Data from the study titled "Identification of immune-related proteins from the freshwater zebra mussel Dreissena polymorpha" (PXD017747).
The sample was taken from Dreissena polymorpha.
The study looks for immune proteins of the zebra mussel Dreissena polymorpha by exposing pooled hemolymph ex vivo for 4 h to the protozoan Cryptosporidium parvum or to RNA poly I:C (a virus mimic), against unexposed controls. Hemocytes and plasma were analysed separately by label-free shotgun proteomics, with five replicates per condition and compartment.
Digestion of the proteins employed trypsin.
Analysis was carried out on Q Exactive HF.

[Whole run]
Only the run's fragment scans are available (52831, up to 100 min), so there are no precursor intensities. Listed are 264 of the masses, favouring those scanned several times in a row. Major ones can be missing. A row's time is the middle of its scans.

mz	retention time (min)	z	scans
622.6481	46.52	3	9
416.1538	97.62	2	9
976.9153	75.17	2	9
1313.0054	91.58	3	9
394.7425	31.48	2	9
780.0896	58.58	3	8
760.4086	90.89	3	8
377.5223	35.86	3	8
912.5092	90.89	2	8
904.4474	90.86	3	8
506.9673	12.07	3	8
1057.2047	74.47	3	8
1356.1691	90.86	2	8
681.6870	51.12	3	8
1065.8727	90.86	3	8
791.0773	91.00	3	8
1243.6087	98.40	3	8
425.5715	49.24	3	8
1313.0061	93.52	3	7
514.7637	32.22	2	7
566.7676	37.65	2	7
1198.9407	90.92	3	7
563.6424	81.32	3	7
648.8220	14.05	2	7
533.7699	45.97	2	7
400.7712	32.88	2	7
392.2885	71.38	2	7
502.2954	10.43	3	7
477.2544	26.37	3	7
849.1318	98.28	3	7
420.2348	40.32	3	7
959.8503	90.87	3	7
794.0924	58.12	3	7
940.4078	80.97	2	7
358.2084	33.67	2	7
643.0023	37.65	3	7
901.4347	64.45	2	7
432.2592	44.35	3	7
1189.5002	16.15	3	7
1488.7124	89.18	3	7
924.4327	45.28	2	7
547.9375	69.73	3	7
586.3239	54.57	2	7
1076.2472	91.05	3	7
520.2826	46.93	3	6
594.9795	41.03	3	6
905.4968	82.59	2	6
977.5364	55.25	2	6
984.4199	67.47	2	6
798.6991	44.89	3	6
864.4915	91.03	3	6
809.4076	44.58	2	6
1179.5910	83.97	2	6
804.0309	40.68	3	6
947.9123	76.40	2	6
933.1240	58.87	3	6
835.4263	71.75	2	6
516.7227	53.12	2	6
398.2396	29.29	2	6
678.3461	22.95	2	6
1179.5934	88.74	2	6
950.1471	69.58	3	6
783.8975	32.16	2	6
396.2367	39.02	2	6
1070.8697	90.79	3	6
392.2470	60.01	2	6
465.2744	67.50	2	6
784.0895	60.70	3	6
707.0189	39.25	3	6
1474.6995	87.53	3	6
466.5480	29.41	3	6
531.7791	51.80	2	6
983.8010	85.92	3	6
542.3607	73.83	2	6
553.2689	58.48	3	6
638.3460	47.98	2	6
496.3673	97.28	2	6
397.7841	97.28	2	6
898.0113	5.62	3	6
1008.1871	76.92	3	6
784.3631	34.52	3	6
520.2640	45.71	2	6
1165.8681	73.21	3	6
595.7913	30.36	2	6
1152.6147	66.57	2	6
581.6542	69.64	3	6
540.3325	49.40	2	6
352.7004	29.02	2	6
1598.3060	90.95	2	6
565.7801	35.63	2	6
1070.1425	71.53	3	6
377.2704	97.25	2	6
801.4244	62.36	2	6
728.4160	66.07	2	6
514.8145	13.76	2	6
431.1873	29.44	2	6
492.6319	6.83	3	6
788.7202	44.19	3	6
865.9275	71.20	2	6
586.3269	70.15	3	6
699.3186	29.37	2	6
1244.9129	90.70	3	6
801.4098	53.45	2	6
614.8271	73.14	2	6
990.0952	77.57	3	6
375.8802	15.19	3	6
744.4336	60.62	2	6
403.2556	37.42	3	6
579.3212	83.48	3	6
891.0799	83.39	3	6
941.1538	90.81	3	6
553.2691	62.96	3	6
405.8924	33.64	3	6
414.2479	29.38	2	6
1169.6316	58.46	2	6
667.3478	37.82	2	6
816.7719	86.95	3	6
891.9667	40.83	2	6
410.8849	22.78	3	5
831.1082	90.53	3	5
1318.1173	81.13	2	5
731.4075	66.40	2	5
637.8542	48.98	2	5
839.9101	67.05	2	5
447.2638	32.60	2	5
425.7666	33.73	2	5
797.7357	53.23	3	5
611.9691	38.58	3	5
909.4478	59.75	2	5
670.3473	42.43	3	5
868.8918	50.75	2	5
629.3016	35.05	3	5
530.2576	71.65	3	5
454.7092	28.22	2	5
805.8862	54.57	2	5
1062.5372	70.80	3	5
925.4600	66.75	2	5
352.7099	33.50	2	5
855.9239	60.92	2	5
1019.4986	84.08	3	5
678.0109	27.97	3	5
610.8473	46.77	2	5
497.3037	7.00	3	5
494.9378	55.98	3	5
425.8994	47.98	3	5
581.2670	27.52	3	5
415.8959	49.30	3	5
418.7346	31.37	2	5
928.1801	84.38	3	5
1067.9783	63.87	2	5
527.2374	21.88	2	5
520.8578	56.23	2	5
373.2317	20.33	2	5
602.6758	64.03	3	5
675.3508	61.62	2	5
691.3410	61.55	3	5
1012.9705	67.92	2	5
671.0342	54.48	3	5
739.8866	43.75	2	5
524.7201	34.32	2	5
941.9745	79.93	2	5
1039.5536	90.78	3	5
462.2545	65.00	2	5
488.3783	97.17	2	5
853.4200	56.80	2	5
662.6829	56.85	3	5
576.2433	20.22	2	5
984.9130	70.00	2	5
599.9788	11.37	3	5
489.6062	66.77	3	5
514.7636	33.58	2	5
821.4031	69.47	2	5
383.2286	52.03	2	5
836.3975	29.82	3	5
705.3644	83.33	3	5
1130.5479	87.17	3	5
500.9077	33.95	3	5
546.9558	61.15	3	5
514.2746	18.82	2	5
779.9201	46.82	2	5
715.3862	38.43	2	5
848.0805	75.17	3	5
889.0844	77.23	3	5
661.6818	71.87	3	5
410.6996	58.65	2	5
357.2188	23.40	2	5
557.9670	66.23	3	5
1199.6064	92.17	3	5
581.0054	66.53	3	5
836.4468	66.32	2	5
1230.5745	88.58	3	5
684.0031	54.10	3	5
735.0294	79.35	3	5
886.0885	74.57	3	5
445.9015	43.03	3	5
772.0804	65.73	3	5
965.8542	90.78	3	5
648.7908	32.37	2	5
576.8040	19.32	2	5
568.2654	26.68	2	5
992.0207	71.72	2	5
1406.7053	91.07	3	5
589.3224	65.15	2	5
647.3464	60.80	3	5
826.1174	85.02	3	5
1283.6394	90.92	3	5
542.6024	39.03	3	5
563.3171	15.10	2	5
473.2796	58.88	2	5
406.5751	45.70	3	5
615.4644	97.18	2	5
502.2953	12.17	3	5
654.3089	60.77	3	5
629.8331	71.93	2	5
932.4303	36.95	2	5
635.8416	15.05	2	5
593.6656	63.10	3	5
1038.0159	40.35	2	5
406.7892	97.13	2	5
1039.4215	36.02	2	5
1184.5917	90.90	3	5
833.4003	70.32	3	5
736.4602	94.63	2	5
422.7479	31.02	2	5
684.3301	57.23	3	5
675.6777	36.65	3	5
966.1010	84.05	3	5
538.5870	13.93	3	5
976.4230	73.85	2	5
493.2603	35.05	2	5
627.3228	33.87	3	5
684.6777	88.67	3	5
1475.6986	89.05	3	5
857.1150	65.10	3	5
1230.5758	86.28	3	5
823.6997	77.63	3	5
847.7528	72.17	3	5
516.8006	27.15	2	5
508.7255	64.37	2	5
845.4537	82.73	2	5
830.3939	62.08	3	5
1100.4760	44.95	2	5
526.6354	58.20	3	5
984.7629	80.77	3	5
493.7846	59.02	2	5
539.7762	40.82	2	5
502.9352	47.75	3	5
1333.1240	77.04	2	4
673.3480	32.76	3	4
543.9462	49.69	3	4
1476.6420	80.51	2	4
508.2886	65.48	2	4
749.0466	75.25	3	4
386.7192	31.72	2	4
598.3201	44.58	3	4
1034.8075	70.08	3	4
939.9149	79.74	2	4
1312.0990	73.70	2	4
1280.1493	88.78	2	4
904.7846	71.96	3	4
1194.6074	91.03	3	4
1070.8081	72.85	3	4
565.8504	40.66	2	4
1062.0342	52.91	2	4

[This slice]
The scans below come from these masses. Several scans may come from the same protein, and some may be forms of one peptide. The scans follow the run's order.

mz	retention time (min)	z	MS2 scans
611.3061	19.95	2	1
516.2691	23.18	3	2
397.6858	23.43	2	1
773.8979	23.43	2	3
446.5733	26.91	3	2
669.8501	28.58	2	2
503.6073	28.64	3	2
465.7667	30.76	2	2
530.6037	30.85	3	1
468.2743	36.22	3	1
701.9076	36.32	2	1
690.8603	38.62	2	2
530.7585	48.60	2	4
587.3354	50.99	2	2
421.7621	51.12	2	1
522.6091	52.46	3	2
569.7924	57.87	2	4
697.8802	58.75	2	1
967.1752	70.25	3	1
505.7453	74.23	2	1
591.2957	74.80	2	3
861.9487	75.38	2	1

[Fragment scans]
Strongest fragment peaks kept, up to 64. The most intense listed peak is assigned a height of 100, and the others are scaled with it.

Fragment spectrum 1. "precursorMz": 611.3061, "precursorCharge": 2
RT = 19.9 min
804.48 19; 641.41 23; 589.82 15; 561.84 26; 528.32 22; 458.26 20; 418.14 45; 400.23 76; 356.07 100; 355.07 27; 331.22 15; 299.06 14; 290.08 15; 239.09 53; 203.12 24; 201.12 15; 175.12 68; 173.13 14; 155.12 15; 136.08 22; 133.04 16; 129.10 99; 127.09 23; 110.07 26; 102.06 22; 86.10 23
Candidates, best first: {"C[Carbamidomethyl]EQYLKPQR": "firm"}
Annotated peaks: 175.12 -> y1 +R; 400.23 -> y3 +PQ; 528.32 -> y4 +K; 641.41 -> y5 +L; 804.48 -> y6 +Y; 290.08 -> b2 +C[Carbamidomethyl]E; 418.14 -> b3 +Q; 458.26 -> y7-NH3^2+; 133.04 -> a1; 86.10 -> L/I immonium; 102.06 -> E immonium; 136.08 -> Y immonium

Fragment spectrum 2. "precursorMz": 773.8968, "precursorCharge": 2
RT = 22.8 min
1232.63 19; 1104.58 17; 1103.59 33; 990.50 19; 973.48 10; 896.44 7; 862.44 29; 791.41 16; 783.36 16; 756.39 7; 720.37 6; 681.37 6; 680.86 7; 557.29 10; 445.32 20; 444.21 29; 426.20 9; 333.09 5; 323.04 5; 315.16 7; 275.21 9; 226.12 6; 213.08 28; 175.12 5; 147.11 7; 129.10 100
Candidates, best first: {"ADKEIQAAC[Carbamidomethyl]DGLKK": "firm"}
Annotated peaks: 147.11 -> y1 +K; 275.21 -> y2 +K; 445.32 -> y4 +GL; 720.37 -> y6 +C[Carbamidomethyl]D; 791.41 -> y7 +A; 862.44 -> y8 +A; 990.50 -> y9 +Q; 1103.59 -> y10 +I; 1232.63 -> y11 +E; 680.86 -> y12^2+ +K; 315.16 -> b3 +ADK; 444.21 -> b4 +E; 557.29 -> b5 +I; 756.39 -> b7 +QA; 129.10 -> y1-H2O; 973.48 -> y9-NH3; 426.20 -> b4-H2O; 333.09 -> int. C[Carbamidomethyl]DG

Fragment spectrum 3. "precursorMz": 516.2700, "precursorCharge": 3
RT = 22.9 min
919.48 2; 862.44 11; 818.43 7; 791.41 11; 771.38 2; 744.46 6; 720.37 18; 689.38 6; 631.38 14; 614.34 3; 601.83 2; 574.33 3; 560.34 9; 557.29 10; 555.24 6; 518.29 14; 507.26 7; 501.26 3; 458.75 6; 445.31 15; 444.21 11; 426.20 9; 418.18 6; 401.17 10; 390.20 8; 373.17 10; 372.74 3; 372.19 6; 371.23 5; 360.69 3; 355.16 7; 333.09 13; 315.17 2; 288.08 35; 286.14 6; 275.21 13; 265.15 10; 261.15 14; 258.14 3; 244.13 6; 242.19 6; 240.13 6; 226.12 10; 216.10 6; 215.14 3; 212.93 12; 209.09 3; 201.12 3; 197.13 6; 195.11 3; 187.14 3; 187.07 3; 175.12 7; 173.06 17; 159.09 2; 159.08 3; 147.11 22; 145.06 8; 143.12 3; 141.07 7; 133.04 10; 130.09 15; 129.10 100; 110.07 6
Same neutral mass as scan 2, at another charge and at about the same time. The peaks in common include that scan's b4, b5, y1, y2, y4, y6, y7 and y8.
Candidates, best first: {"ADKEIQAAC[Carbamidomethyl]DGLKK": "firm"}
Annotated peaks: 147.11 -> y1 +K; 275.21 -> y2 +K; 445.31 -> y4 +GL; 560.34 -> y5 +D; 720.37 -> y6 +C[Carbamidomethyl]; 360.69 -> y6^2+; 791.41 -> y7 +A; 862.44 -> y8 +A; 187.07 -> b2 +AD; 315.17 -> b3 +K; 444.21 -> b4 +E; 557.29 -> b5 +I; 129.10 -> y1-H2O; 130.09 -> y1-NH3; 426.20 -> b4-H2O; 159.08 -> a2; 286.14 -> int. DGL; 333.09 -> int. C[Carbamidomethyl]DG; 355.16 -> int. DKE-H2O; 371.23 -> int. KEI; 373.17 -> int. DKE; 133.04 -> C(cam) immonium

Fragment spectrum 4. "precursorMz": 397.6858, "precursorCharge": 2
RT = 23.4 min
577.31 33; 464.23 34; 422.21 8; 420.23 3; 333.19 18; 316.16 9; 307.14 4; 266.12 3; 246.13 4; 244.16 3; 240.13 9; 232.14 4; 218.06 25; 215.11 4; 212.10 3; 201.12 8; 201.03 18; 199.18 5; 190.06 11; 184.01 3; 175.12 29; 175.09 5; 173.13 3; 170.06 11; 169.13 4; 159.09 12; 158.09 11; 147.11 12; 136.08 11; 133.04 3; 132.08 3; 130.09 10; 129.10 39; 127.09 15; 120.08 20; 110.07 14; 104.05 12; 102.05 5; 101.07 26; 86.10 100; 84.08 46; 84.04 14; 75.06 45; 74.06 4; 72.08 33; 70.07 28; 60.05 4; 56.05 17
Candidates, best first: {"GC[Carbamidomethyl]LMTGR": "firm"}
Annotated peaks: 175.12 -> y1 +R; 232.14 -> y2 +G; 333.19 -> y3 +T; 464.23 -> y4 +M; 577.31 -> y5 +L; 218.06 -> b2 +GC[Carbamidomethyl]; 158.09 -> y1-NH3; 215.11 -> y2-NH3; 316.16 -> y3-NH3; 190.06 -> a2; 74.06 -> T immonium; 86.10 -> L/I immonium; 104.05 -> M immonium; 133.04 -> C(cam) immonium

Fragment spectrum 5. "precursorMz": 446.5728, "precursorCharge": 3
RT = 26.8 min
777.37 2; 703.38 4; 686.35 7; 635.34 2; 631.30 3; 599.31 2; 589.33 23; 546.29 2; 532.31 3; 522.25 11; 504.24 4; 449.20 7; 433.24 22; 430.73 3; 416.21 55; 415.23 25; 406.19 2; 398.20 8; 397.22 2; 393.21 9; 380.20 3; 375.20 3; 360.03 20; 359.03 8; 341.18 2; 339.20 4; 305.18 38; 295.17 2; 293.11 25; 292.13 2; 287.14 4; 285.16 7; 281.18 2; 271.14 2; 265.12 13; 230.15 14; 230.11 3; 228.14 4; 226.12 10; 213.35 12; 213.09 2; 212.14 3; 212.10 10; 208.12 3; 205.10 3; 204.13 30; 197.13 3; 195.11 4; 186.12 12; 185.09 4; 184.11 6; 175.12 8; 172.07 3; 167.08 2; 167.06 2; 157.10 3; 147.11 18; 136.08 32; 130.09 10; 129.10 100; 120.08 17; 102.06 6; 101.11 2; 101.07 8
Candidates, best first: {"TKYELNGVQTGK": "firm"}
Annotated peaks: 147.11 -> y1 +K; 204.13 -> y2 +G; 305.18 -> y3 +T; 433.24 -> y4 +Q; 532.31 -> y5 +V; 589.33 -> y6 +G; 295.17 -> y6^2+; 703.38 -> y7 +N; 230.15 -> b2 +TK; 393.21 -> b3 +Y; 522.25 -> b4 +E; 635.34 -> b5 +L; 129.10 -> y1-H2O; 130.09 -> y1-NH3; 186.12 -> y2-H2O; 415.23 -> y4-H2O; 416.21 -> y4-NH3; 208.12 -> y4-H2O^2+; 686.35 -> y7-NH3; 212.14 -> b2-H2O; 504.24 -> b4-H2O; 157.10 -> int. GV; 172.07 -> int. NG; 212.10 -> int. QT-H2O; 228.14 -> int. LN; 230.11 -> int. QT; 265.12 -> int. YE-CO; 271.14 -> int. NGV; 285.16 -> int. LNG; 287.14 -> int. QTG; 293.11 -> int. YE; 406.19 -> int. YEL; 101.07 -> Q immonium; 101.11 -> K immonium; 102.06 -> E immonium; 136.08 -> Y immonium

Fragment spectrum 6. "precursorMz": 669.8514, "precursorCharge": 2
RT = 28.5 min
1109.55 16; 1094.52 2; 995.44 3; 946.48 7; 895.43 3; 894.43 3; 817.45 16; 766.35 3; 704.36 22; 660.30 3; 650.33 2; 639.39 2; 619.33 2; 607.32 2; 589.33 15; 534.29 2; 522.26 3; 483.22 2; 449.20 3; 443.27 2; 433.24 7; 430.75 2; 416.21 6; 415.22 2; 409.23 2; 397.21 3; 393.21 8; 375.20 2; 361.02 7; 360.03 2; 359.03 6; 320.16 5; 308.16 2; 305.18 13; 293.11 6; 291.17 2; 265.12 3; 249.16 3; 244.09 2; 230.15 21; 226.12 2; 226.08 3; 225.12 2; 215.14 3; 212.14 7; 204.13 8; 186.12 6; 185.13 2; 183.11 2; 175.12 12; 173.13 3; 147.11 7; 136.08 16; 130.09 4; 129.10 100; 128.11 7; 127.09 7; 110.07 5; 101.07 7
Against scan 5, this peptide measures about 0.99 Da heavier. Shared peaks include scan 5's b2, b3, b4, y1, y2, y3, y4 and y6. Moved by the same mass: scan 5's y7 to 704.36.
Candidates, best first: {"TKYELN[Deamidated]GVQTGK": "firm"}
Annotated peaks: 147.11 -> y1 +K; 204.13 -> y2 +G; 305.18 -> y3 +T; 433.24 -> y4 +Q; 589.33 -> y6 +GV; 704.36 -> y7 +N[Deamidated]; 817.45 -> y8 +L; 409.23 -> y8^2+; 946.48 -> y9 +E; 1109.55 -> y10 +Y; 619.33 -> y11^2+ +K; 230.15 -> b2 +TK; 393.21 -> b3 +Y; 522.26 -> b4 +E; 129.10 -> y1-H2O; 130.09 -> y1-NH3; 186.12 -> y2-H2O; 416.21 -> y4-NH3; 212.14 -> b2-H2O; 375.20 -> b3-H2O; 265.12 -> int. YE-CO; 293.11 -> int. YE; 534.29 -> int. KYEL; 101.07 -> Q immonium; 136.08 -> Y immonium

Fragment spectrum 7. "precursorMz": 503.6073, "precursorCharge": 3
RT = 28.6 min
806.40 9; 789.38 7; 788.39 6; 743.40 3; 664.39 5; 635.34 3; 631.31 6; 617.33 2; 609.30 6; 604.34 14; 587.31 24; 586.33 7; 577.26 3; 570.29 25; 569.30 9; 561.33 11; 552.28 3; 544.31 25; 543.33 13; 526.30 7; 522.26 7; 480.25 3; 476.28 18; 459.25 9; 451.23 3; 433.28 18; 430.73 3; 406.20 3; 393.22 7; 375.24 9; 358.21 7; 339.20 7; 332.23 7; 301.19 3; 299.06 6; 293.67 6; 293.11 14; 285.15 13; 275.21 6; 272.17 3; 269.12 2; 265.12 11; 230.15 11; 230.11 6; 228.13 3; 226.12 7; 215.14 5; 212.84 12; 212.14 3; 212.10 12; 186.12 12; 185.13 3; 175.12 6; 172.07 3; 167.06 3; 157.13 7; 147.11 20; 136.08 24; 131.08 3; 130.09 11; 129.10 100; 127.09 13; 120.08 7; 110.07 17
Against scan 5, this peptide measures about 171.10 Da heavier. Shared peaks include scan 5's b2, b3, b4, b5 and y1. Moved by the same mass: scan 5's y2 to 375.24 (y3 here), y3 to 476.28 (y4 here), y4 to 604.34 (y5 here).
Candidates, best first: {"TKYELNGVQTGK[Carbamyl]K": "good"}
Annotated peaks: 147.11 -> y1 +K; 375.24 -> y3 +GK[Carbamyl]; 476.28 -> y4 +T; 604.34 -> y5 +Q; 230.15 -> b2 +TK; 393.22 -> b3 +Y; 522.26 -> b4 +E; 635.34 -> b5 +L; 806.40 -> b7 +NG; 129.10 -> y1-H2O; 130.09 -> y1-NH3; 301.19 -> y2-NH3; 358.21 -> y3-NH3; 459.25 -> y4-NH3; 586.33 -> y5-H2O; 587.31 -> y5-NH3; 293.67 -> y5-H2O^2+; 743.40 -> y7-NH3; 212.14 -> b2-H2O; 617.33 -> b5-H2O; 788.39 -> b7-H2O; 789.38 -> b7-NH3; 285.15 -> int. LNG; 406.20 -> int. YEL; 136.08 -> Y immonium

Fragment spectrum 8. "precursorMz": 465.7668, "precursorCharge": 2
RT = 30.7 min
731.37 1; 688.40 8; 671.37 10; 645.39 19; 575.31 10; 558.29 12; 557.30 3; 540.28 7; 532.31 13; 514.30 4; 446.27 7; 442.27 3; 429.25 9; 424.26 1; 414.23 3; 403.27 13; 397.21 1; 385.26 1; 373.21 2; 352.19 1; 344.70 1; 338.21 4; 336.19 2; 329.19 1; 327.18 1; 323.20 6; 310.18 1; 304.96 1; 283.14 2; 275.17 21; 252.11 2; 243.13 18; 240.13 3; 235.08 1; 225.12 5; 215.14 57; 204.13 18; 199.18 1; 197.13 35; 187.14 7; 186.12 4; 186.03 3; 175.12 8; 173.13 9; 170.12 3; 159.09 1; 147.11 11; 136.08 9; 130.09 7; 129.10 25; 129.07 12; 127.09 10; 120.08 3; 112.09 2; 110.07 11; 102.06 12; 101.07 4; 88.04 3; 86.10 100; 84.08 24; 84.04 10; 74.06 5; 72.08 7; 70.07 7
Candidates, best first: {"EILEK[Carbamyl]AGK": "good"}
Annotated peaks: 147.11 -> y1 +K; 204.13 -> y2 +G; 275.17 -> y3 +A; 446.27 -> y4 +K[Carbamyl]; 575.31 -> y5 +E; 688.40 -> y6 +L; 344.70 -> y6^2+; 243.13 -> b2 +EI; 129.10 -> y1-H2O; 130.09 -> y1-NH3; 186.12 -> y2-H2O; 429.25 -> y4-NH3; 557.30 -> y5-H2O; 558.29 -> y5-NH3; 671.37 -> y6-NH3; 336.19 -> y6-NH3^2+; 225.12 -> b2-H2O; 338.21 -> b3-H2O; 102.06 -> a1; 215.14 -> a2; 101.07 -> int. AG-CO; 129.07 -> int. AG; 414.23 -> int. LEK[Carbamyl]; 84.04 -> E-H2O immonium; 84.08 -> K-NH3 immonium; 86.10 -> L/I immonium

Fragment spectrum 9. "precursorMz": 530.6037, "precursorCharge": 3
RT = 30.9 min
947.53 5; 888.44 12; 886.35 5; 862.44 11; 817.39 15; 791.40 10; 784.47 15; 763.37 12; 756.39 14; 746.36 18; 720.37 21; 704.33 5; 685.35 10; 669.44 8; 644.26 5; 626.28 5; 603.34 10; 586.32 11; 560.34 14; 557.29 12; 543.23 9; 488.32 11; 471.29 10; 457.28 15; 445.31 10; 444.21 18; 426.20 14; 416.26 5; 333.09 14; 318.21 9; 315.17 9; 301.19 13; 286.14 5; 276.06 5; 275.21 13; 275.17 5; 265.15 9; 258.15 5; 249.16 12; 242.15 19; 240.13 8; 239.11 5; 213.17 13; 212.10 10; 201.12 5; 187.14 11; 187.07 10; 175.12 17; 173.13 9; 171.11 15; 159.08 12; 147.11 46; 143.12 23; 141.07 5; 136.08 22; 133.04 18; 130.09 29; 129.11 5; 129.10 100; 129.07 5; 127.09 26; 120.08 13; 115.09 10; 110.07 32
Against scan 3, the neutral mass is about 43.00 Da heavier. The peaks in common include that scan's b2, b3, b4, b5 and y1. Shifted by that mass: that scan's y2 to 318.21, y4 to 488.32, y5 to 603.34, y6 to 763.37.
Candidates, best first: {"ADKEIQAAC[Carbamidomethyl]DGLK[Carbamyl]K": "good"}
Annotated peaks: 147.11 -> y1 +K; 318.21 -> y2 +K[Carbamyl]; 488.32 -> y4 +GL; 603.34 -> y5 +D; 763.37 -> y6 +C[Carbamidomethyl]; 187.07 -> b2 +AD; 315.17 -> b3 +K; 444.21 -> b4 +E; 557.29 -> b5 +I; 685.35 -> b6 +Q; 756.39 -> b7 +A; 129.10 -> y1-H2O; 130.09 -> y1-NH3; 301.19 -> y2-NH3; 471.29 -> y4-NH3; 586.32 -> y5-NH3; 817.39 -> y7-NH3; 426.20 -> b4-H2O; 543.23 -> b10-NH3^2+; 159.08 -> a2; 333.09 -> int. C[Carbamidomethyl]DG; 133.04 -> C(cam) immonium

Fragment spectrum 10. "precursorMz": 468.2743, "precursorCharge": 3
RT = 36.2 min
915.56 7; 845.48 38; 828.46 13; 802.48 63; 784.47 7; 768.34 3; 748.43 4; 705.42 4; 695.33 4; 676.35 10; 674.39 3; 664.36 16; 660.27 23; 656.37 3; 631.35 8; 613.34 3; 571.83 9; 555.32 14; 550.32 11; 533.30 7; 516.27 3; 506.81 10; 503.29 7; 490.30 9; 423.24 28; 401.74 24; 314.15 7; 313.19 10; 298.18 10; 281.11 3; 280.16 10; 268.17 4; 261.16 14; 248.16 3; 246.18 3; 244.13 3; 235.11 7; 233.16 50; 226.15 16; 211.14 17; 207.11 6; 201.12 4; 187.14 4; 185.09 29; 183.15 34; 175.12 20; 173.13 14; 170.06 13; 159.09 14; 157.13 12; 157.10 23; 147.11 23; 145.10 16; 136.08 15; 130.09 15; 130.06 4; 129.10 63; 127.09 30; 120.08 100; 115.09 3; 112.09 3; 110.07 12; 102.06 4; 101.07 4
Candidates, best first: not identified

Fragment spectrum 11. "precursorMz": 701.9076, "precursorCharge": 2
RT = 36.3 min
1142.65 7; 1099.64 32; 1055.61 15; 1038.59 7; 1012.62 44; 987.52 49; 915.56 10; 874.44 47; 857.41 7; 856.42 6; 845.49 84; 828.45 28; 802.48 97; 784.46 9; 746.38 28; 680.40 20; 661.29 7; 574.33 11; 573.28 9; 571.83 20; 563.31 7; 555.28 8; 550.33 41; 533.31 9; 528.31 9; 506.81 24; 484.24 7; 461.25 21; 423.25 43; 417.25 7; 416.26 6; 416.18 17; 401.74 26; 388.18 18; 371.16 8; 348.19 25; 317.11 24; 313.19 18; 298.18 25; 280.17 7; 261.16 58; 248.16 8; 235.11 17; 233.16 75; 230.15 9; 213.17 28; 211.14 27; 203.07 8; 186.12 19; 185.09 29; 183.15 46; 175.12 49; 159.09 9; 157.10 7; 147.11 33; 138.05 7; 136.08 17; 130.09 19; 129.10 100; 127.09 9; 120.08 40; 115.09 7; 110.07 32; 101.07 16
Candidates, best first: {"IFSPLPSKGGK[Carbamyl]TK": "fair", "IFSPLPSK[Carbamyl]GGKTK": "speculative"}
Same sequence; the site is what is uncertain.
Annotated peaks under the best match: 147.11 -> y1 +K; 248.16 -> y2 +T; 533.31 -> y5 +GGK[Carbamyl]; 845.49 -> y8 +PSK; 423.25 -> y8^2+; 1055.61 -> y10 +PL; 528.31 -> y10^2+; 1142.65 -> y11 +S; 571.83 -> y11^2+; 261.16 -> b2 +IF; 348.19 -> b3 +S; 129.10 -> y1-H2O; 130.09 -> y1-NH3; 230.15 -> y2-H2O; 828.45 -> y8-NH3; 1038.59 -> y10-NH3; 233.16 -> a2; 280.17 -> int. SPL-H2O; 298.18 -> int. SPL; 313.19 -> int. PSK; 120.08 -> F immonium

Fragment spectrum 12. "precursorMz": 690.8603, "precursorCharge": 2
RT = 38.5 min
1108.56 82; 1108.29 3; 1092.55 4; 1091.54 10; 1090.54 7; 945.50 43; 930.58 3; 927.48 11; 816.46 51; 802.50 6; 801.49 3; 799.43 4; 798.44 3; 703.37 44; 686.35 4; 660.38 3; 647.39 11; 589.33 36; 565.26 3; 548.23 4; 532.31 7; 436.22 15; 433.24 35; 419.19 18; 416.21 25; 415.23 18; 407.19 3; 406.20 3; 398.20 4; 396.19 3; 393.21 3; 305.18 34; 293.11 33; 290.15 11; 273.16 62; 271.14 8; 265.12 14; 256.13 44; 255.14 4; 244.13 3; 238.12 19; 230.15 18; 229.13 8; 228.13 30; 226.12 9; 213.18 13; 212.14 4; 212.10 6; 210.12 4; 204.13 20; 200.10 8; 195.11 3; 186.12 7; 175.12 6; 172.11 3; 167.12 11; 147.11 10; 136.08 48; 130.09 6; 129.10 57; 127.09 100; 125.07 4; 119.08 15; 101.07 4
Against scan 5, this peptide measures about 43.01 Da heavier. Shared peaks include that scan's y1, y2, y3, y4, y5, y6 and y7. Shifted by that mass: scan 5's b2 to 273.16, b3 to 436.22, b4 to 565.26.
Candidates, best first: {"TK[Carbamyl]YELNGVQTGK": "good"}
Annotated peaks: 147.11 -> y1 +K; 204.13 -> y2 +G; 305.18 -> y3 +T; 433.24 -> y4 +Q; 532.31 -> y5 +V; 589.33 -> y6 +G; 703.37 -> y7 +N; 816.46 -> y8 +L; 945.50 -> y9 +E; 1108.56 -> y10 +Y; 273.16 -> b2 +TK[Carbamyl]; 436.22 -> b3 +Y; 565.26 -> b4 +E; 129.10 -> y1-H2O; 130.09 -> y1-NH3; 186.12 -> y2-H2O; 415.23 -> y4-H2O; 416.21 -> y4-NH3; 686.35 -> y7-NH3; 798.44 -> y8-H2O; 799.43 -> y8-NH3; 927.48 -> y9-H2O; 1090.54 -> y10-H2O; 1091.54 -> y10-NH3; 255.14 -> b2-H2O; 256.13 -> b2-NH3; 419.19 -> b3-NH3; 548.23 -> b4-NH3; 228.13 -> int. LN; 265.12 -> int. YE-CO; 271.14 -> int. NGV; 293.11 -> int. YE; 406.20 -> int. YEL; 101.07 -> Q immonium; 136.08 -> Y immonium

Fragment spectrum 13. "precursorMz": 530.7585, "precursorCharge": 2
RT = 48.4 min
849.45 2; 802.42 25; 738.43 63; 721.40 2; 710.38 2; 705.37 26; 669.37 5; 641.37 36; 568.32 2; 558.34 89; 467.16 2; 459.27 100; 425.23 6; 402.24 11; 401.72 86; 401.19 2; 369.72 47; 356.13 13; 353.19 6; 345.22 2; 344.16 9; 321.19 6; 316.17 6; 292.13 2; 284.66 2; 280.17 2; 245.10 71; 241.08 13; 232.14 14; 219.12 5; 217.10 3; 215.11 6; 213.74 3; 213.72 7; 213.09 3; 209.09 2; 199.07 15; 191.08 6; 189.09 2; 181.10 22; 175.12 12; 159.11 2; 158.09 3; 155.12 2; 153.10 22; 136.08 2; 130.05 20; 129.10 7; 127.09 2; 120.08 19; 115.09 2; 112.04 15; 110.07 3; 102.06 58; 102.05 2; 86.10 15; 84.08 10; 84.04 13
Candidates, best first: {"[Acetyl]-SEPM[Oxidation]VGGLGR": "firm"}
Annotated peaks: 175.12 -> y1 +R; 232.14 -> y2 +G; 345.22 -> y3 +L; 402.24 -> y4 +G; 459.27 -> y5 +G; 558.34 -> y6 +V; 705.37 -> y7 +M[Oxidation]; 353.19 -> y7^2+; 802.42 -> y8 +P; 401.72 -> y8^2+; 130.05 -> b1 +[Acetyl]-S; 158.09 -> y1-NH3; 215.11 -> y2-NH3; 641.37 -> y7-CH4SO; 321.19 -> y7-CH4SO^2+; 738.43 -> y8-CH4SO; 369.72 -> y8-CH4SO^2+; 241.08 -> b2-H2O; 102.06 -> a1; 217.10 -> int. PM[Oxidation]-CO; 245.10 -> int. PM[Oxidation]; 344.16 -> int. PM[Oxidation]V; 84.04 -> E-H2O immonium; 86.10 -> L/I immonium

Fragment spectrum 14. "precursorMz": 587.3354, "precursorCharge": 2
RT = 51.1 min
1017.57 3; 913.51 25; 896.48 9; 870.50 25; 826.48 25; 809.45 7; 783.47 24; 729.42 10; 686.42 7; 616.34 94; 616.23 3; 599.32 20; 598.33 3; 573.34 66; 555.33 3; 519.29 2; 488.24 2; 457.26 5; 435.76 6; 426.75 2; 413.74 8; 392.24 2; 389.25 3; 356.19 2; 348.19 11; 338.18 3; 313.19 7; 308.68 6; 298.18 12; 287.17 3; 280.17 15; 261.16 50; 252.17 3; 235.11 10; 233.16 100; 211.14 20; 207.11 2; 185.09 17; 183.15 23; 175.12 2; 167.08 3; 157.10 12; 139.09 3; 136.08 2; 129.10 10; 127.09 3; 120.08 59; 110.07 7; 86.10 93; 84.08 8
Candidates, best first: {"IFSPLPSK[Carbamyl]GGK": "tentative", "IFSPLPSKGGK[Carbamyl]": "speculative"}
Same sequence; the site is what is uncertain.
Annotated peaks under the best match: 519.29 -> y5; 616.34 -> y6 +P; 308.68 -> y6^2+; 729.42 -> y7 +L; 826.48 -> y8 +P; 413.74 -> y8^2+; 261.16 -> b2 +IF; 348.19 -> b3 +S; 913.51 -> b8; 457.26 -> b8^2+; 129.10 -> y1-H2O; 598.33 -> y6-H2O; 599.32 -> y6-NH3; 809.45 -> y8-NH3; 896.48 -> b8-NH3; 233.16 -> a2; 157.10 -> int. SP-CO; 167.08 -> int. SP-H2O; 183.15 -> int. PL-CO; 185.09 -> int. SP; 207.11 -> int. FS-CO; 211.14 -> int. PL; 235.11 -> int. FS; 280.17 -> int. SPL-H2O; 298.18 -> int. SPL; 338.18 -> int. PSK[Carbamyl]-H2O; 356.19 -> int. PSK[Carbamyl]; 84.08 -> K-NH3 immonium; 86.10 -> L/I immonium; 120.08 -> F immonium

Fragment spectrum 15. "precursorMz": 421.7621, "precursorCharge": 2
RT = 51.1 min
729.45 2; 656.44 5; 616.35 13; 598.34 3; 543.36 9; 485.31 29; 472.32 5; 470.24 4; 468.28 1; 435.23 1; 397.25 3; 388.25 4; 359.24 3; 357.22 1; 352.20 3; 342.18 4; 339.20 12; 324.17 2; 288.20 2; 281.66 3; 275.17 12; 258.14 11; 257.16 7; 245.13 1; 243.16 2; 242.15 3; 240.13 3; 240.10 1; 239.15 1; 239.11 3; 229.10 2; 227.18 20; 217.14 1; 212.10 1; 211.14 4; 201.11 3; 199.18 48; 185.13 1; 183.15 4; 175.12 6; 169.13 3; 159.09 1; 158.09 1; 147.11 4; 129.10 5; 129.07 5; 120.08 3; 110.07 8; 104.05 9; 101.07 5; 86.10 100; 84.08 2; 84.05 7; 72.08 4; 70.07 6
Candidates, best first: {"LLMPLQK": "firm"}
Annotated peaks: 147.11 -> y1 +K; 275.17 -> y2 +Q; 388.25 -> y3 +L; 485.31 -> y4 +P; 243.16 -> y4^2+; 616.35 -> y5 +M; 227.18 -> b2 +LL; 129.10 -> y1-H2O; 257.16 -> y2-H2O; 258.14 -> y2-NH3; 468.28 -> y4-NH3; 199.18 -> a2; 183.15 -> int. PL-CO; 201.11 -> int. MP-CO; 211.14 -> int. PL; 217.14 -> int. LM-CO; 229.10 -> int. MP; 242.15 -> int. LQ; 245.13 -> int. LM; 339.20 -> int. PLQ; 470.24 -> int. MPLQ; 70.07 -> P immonium; 84.05 -> Q-NH3 immonium; 84.08 -> K-NH3 immonium; 86.10 -> L/I immonium; 101.07 -> Q immonium; 104.05 -> M immonium

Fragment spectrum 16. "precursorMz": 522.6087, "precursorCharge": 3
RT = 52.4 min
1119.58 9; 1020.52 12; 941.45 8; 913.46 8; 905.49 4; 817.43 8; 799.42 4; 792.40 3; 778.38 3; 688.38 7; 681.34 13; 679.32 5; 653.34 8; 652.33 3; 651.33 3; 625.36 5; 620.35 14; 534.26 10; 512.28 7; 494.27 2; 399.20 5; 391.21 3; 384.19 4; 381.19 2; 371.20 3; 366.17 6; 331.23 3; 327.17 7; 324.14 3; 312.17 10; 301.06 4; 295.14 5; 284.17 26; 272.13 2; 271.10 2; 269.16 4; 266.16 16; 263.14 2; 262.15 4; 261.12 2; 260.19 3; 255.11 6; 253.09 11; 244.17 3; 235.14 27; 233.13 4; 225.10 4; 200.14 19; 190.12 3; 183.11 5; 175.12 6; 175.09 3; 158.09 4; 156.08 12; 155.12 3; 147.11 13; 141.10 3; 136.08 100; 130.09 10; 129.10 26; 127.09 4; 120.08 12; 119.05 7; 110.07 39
Candidates, best first: {"YVDRFPYILDHK": "firm"}
Annotated peaks: 147.11 -> y1 +K; 284.17 -> y2 +H; 399.20 -> y3 +D; 512.28 -> y4 +L; 625.36 -> y5 +I; 652.33 -> y10^2+; 263.14 -> b2 +YV; 534.26 -> b4 +DR; 681.34 -> b5 +F; 778.38 -> b6 +P; 941.45 -> b7 +Y; 129.10 -> y1-H2O; 130.09 -> y1-NH3; 266.16 -> y2-H2O; 381.19 -> y3-H2O; 494.27 -> y4-H2O; 235.14 -> a2; 653.34 -> a5; 913.46 -> a7; 225.10 -> int. DH-CO; 233.13 -> int. PY-CO; 253.09 -> int. DH; 261.12 -> int. PY; 272.13 -> int. DR; 366.17 -> int. LDH; 371.20 -> int. VDR; 110.07 -> H immonium; 120.08 -> F immonium; 136.08 -> Y immonium

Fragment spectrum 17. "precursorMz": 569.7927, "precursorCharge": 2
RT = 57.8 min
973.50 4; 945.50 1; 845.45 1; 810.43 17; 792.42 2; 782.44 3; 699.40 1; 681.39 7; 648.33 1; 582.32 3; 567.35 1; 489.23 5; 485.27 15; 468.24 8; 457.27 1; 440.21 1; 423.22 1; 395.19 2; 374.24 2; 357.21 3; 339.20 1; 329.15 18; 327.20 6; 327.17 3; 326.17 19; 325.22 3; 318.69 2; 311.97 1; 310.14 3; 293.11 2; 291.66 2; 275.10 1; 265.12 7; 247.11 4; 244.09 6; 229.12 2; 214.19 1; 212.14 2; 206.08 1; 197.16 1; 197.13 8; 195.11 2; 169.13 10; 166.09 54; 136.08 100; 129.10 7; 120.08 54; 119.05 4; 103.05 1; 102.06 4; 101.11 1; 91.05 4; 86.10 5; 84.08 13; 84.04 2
Candidates, best first: {"KIDQPVEYF": "firm"}
Annotated peaks: 166.09 -> y1 +F; 329.15 -> y2 +Y; 357.21 -> b3 +KID; 485.27 -> b4 +Q; 582.32 -> b5 +P; 291.66 -> b5^2+; 681.39 -> b6 +V; 810.43 -> b7 +E; 973.50 -> b8 +Y; 339.20 -> b3-H2O; 468.24 -> b4-NH3; 792.42 -> b7-H2O; 101.11 -> a1; 214.19 -> a2; 457.27 -> a4; 782.44 -> a7; 945.50 -> a8; 169.13 -> int. PV-CO; 197.13 -> int. PV; 229.12 -> int. ID; 244.09 -> int. DQ; 265.12 -> int. EY-CO; 275.10 -> int. EY-H2O; 293.11 -> int. EY; 326.17 -> int. PVE; 489.23 -> int. PVEY; 84.04 -> E-H2O immonium; 84.08 -> K-NH3 immonium; 86.10 -> L/I immonium; 102.06 -> E immonium; 120.08 -> F immonium; 136.08 -> Y immonium

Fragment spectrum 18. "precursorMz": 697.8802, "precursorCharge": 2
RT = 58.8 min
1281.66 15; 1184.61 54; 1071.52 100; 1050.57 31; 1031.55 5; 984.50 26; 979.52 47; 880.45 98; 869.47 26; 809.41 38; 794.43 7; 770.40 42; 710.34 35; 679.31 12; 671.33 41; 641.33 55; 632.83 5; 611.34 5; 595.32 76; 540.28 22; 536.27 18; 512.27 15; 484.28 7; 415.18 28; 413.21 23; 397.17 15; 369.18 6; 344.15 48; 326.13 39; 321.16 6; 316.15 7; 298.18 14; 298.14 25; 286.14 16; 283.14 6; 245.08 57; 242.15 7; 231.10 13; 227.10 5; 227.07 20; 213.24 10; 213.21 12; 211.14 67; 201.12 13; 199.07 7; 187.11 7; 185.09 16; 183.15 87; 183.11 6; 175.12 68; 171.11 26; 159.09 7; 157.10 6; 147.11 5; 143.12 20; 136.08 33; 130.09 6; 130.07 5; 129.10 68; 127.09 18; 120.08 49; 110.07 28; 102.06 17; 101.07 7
Candidates, best first: {"IPLSDVVMHVER": "firm"}
Annotated peaks: 175.12 -> y1 +R; 540.28 -> y4 +HVE; 671.33 -> y5 +M; 770.40 -> y6 +V; 869.47 -> y7 +V; 984.50 -> y8 +D; 1071.52 -> y9 +S; 536.27 -> y9^2+; 1184.61 -> y10 +L; 1281.66 -> y11 +P; 641.33 -> y11^2+; 211.14 -> b2 +IP; 183.15 -> a2; 298.14 -> int. LSD-H2O; 298.18 -> int. PLS; 316.15 -> int. LSD; 512.27 -> int. PLSDV; 611.34 -> int. PLSDVV; 102.06 -> E immonium; 110.07 -> H immonium

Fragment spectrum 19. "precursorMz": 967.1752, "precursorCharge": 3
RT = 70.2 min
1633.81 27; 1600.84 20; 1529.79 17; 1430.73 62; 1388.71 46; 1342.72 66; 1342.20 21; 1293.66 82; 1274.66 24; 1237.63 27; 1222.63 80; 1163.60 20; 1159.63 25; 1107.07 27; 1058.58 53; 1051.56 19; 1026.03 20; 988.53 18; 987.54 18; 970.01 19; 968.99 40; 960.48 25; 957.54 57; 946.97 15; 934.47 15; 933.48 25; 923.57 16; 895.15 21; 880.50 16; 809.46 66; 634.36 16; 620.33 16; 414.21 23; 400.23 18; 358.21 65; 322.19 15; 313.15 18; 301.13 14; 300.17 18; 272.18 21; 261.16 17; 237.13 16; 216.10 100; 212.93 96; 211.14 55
Candidates, best first: {"SQPLFLYLAHQAVHAGNGNAPLQAPQR as its M+1 isotope": "firm"}
Annotated peaks: 400.23 -> y3 +PQR; 300.17 -> y5^2+ +QA; 809.46 -> y7 +PL; 880.50 -> y8 +A; 1051.56 -> y10 +GN; 1222.63 -> y12 +GN; 1293.66 -> y13 +A; 1430.73 -> y14 +H; 1529.79 -> y15 +V; 1600.84 -> y16 +A; 933.48 -> y18^2+ +HQ; 968.99 -> y19^2+ +A; 1107.07 -> y21^2+ +YL; 1163.60 -> y22^2+ +L; 1342.20 -> y25^2+ +PLF; 216.10 -> b2 +SQ; 313.15 -> b3 +P; 960.48 -> y19-NH3^2+; 211.14 -> int. PL; 237.13 -> int. VH; 261.16 -> int. LF; 322.19 -> int. LAH; 358.21 -> int. PLF; 634.36 -> int. PLFLY

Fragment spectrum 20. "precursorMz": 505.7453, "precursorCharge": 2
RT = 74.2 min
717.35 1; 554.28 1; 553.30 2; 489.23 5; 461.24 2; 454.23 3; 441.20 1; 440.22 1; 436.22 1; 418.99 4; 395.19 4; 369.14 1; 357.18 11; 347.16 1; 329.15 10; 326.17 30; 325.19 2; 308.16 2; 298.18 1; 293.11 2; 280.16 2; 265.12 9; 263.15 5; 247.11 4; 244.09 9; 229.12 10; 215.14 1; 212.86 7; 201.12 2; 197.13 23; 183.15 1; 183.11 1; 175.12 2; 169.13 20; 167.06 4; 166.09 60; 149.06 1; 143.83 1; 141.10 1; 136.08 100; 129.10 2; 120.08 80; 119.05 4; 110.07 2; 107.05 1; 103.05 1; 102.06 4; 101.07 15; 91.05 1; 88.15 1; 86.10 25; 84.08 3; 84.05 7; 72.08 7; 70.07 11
Relative to scan 17, the neutral mass is about 128.09 Da lighter. The peaks in common include that scan's y1 and y2. Shifted by that mass: scan 17's b3 to 229.12 (b2 here), b4 to 357.18 (b3 here), b5 to 454.23 (b4 here), b6 to 553.30 (b5 here).
Candidates, best first: {"IDQPVEYF": "firm"}
Annotated peaks: 166.09 -> y1 +F; 329.15 -> y2 +Y; 229.12 -> b2 +ID; 357.18 -> b3 +Q; 454.23 -> b4 +P; 553.30 -> b5 +V; 436.22 -> b4-H2O; 201.12 -> a2; 169.13 -> int. PV-CO; 197.13 -> int. PV; 244.09 -> int. DQ; 265.12 -> int. EY-CO; 293.11 -> int. EY; 308.16 -> int. PVE-H2O; 325.19 -> int. QPV; 326.17 -> int. PVE; 440.22 -> int. DQPV; 489.23 -> int. PVEY; 70.07 -> P immonium; 72.08 -> V immonium; 84.05 -> E-H2O immonium; 86.10 -> L/I immonium; 101.07 -> Q immonium; 102.06 -> E immonium; 120.08 -> F immonium; 136.08 -> Y immonium

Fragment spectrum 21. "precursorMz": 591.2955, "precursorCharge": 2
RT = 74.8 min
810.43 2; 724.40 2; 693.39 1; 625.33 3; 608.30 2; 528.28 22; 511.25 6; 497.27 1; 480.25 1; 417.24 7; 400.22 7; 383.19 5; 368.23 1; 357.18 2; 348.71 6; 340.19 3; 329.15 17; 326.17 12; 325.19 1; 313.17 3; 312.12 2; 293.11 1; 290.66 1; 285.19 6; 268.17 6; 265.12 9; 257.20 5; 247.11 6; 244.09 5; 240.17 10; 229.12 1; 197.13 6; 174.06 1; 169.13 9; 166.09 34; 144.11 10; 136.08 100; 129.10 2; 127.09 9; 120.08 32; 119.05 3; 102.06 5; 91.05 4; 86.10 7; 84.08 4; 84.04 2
Against scan 17, this peptide measures about 43.01 Da heavier. Shared peaks include that scan's y1 and y2. Moved by the same mass, divided by the ion's charge: that scan's b3 to 400.22, b4 to 528.28, b5 to 625.33, b5^2+ to 313.17, b6 to 724.40.
Candidates, best first: {"K[Carbamyl]IDQPVEYF": "tentative", "[Carbamyl]-KIDQPVEYF": "tentative"}
Same sequence; the site is what is uncertain.
Annotated peaks under the best match: 166.09 -> y1 +F; 329.15 -> y2 +Y; 285.19 -> b2 +K[Carbamyl]I; 400.22 -> b3 +D; 528.28 -> b4 +Q; 625.33 -> b5 +P; 313.17 -> b5^2+; 724.40 -> b6 +V; 268.17 -> b2-NH3; 383.19 -> b3-NH3; 511.25 -> b4-NH3; 608.30 -> b5-NH3; 144.11 -> a1; 257.20 -> a2; 169.13 -> int. PV-CO; 197.13 -> int. PV; 229.12 -> int. ID; 244.09 -> int. DQ; 265.12 -> int. EY-CO; 293.11 -> int. EY; 325.19 -> int. QPV; 326.17 -> int. PVE; 357.18 -> int. IDQ; 84.04 -> E-H2O immonium; 86.10 -> L/I immonium; 102.06 -> E immonium; 120.08 -> F immonium; 136.08 -> Y immonium

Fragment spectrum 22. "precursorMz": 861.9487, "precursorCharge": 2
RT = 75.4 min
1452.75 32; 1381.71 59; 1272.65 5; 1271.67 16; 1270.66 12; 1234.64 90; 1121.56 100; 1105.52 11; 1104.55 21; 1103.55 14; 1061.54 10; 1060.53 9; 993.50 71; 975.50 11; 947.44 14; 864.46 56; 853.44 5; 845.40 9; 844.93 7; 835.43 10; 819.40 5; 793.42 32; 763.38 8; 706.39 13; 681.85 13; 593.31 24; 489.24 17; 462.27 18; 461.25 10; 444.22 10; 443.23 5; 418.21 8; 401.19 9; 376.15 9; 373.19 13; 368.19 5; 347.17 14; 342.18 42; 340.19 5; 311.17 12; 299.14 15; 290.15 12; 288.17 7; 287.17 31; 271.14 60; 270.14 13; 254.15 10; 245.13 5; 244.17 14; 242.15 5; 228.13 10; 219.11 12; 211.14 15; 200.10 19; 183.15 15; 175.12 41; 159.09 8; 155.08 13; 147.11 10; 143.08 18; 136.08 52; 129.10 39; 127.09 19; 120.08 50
Candidates, best first: {"AAQAFLQEASLMTSVR": "firm"}
Annotated peaks: 175.12 -> y1 +R; 462.27 -> y4 +TSV; 593.31 -> y5 +M; 706.39 -> y6 +L; 793.42 -> y7 +S; 864.46 -> y8 +A; 993.50 -> y9 +E; 1121.56 -> y10 +Q; 1234.64 -> y11 +L; 1381.71 -> y12 +F; 1452.75 -> y13 +A; 143.08 -> b2 +AA; 271.14 -> b3 +Q; 342.18 -> b4 +A; 489.24 -> b5 +F; 975.50 -> y9-H2O; 1103.55 -> y10-H2O; 461.25 -> a5; 853.44 -> precursor-NH3^2+; 200.10 -> int. AQ; 219.11 -> int. AF; 242.15 -> int. LQ; 347.17 -> int. QAF; 418.21 -> int. AQAF; 120.08 -> F immonium

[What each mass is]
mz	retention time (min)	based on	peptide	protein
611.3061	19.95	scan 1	C[Carbamidomethyl]EQYLKPQR	Coatomer WD associated region domain-containing protein (A0A9D4END0)
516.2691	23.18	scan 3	ADKEIQAAC[Carbamidomethyl]DGLKK	Cystatin domain-containing protein (A0A9D4CI23)
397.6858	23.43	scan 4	GC[Carbamidomethyl]LMTGR	Sulfatase N-terminal domain-containing protein (A0A9D4M5H1)
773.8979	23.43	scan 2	ADKEIQAAC[Carbamidomethyl]DGLKK	Cystatin domain-containing protein (A0A9D4CI23)
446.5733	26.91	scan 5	TKYELNGVQTGK	Cystatin domain-containing protein (A0A9D4CI23)
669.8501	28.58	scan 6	TKYELN[Deamidated]GVQTGK	Cystatin domain-containing protein (A0A9D4CI23)
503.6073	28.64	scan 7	TKYELNGVQTGK[Carbamyl]K	Cystatin domain-containing protein (A0A9D4CI23)
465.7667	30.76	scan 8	EILEK[Carbamyl]AGK	Cystatin domain-containing protein (A0A9D4CI23)
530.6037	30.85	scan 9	ADKEIQAAC[Carbamidomethyl]DGLK[Carbamyl]K	Cystatin domain-containing protein (A0A9D4CI23)
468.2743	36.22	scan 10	unknown	-
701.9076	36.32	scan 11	IFSPLPSKGGK[Carbamyl]TK (uncertain)	Cystatin domain-containing protein (A0A9D4CI23), if the peptide is right
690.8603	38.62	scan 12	TK[Carbamyl]YELNGVQTGK	Cystatin domain-containing protein (A0A9D4CI23)
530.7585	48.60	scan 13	[Acetyl]-SEPM[Oxidation]VGGLGR	Cystatin domain-containing protein (A0A9D4CI23)
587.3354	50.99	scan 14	IFSPLPSK[Carbamyl]GGK (site uncertain)	Cystatin domain-containing protein (A0A9D4CI23)
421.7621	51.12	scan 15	LLMPLQK	Tyrosine-protein kinase (A0A9D4QTG2)
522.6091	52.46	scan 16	YVDRFPYILDHK	Sulfatase N-terminal domain-containing protein (A0A9D4M5H1)
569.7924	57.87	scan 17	KIDQPVEYF	Cystatin domain-containing protein (A0A9D4CI23)
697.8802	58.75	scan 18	IPLSDVVMHVER	Tyrosine-protein kinase (A0A9D4QTG2)
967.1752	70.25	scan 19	SQPLFLYLAHQAVHAGNGNAPLQAPQR as its M+1 isotope	Sulfatase N-terminal domain-containing protein (A0A9D4M5H1)
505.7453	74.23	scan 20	IDQPVEYF	Cystatin domain-containing protein (A0A9D4CI23)
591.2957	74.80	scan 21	K[Carbamyl]IDQPVEYF (site uncertain)	Cystatin domain-containing protein (A0A9D4CI23)
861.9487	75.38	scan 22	AAQAFLQEASLMTSVR	Tyrosine-protein kinase (A0A9D4QTG2)

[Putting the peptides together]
- Scans 2, 3, 5, 6, 7, 8, 9, 12, 13, 14, 17, 20 and 21: 8 peptides of Cystatin domain-containing protein (DPMN_051146, A0A9D4CI23). These scans cover residues 2-11, 15-36 and 74-105 of its 105 residues. Scan 11 may belong here too.
- Scans 4, 16 and 19: 3 peptides of Sulfatase N-terminal domain-containing protein (DPMN_031888, A0A9D4M5H1). These scans cover residues 107-113 and 231-269 of its 564 residues.
- Scans 15, 18 and 22: 3 peptides of Tyrosine-protein kinase (DPMN_115108, A0A9D4QTG2). These scans cover residues 163-169, 229-244 and 390-401 of its 448 residues.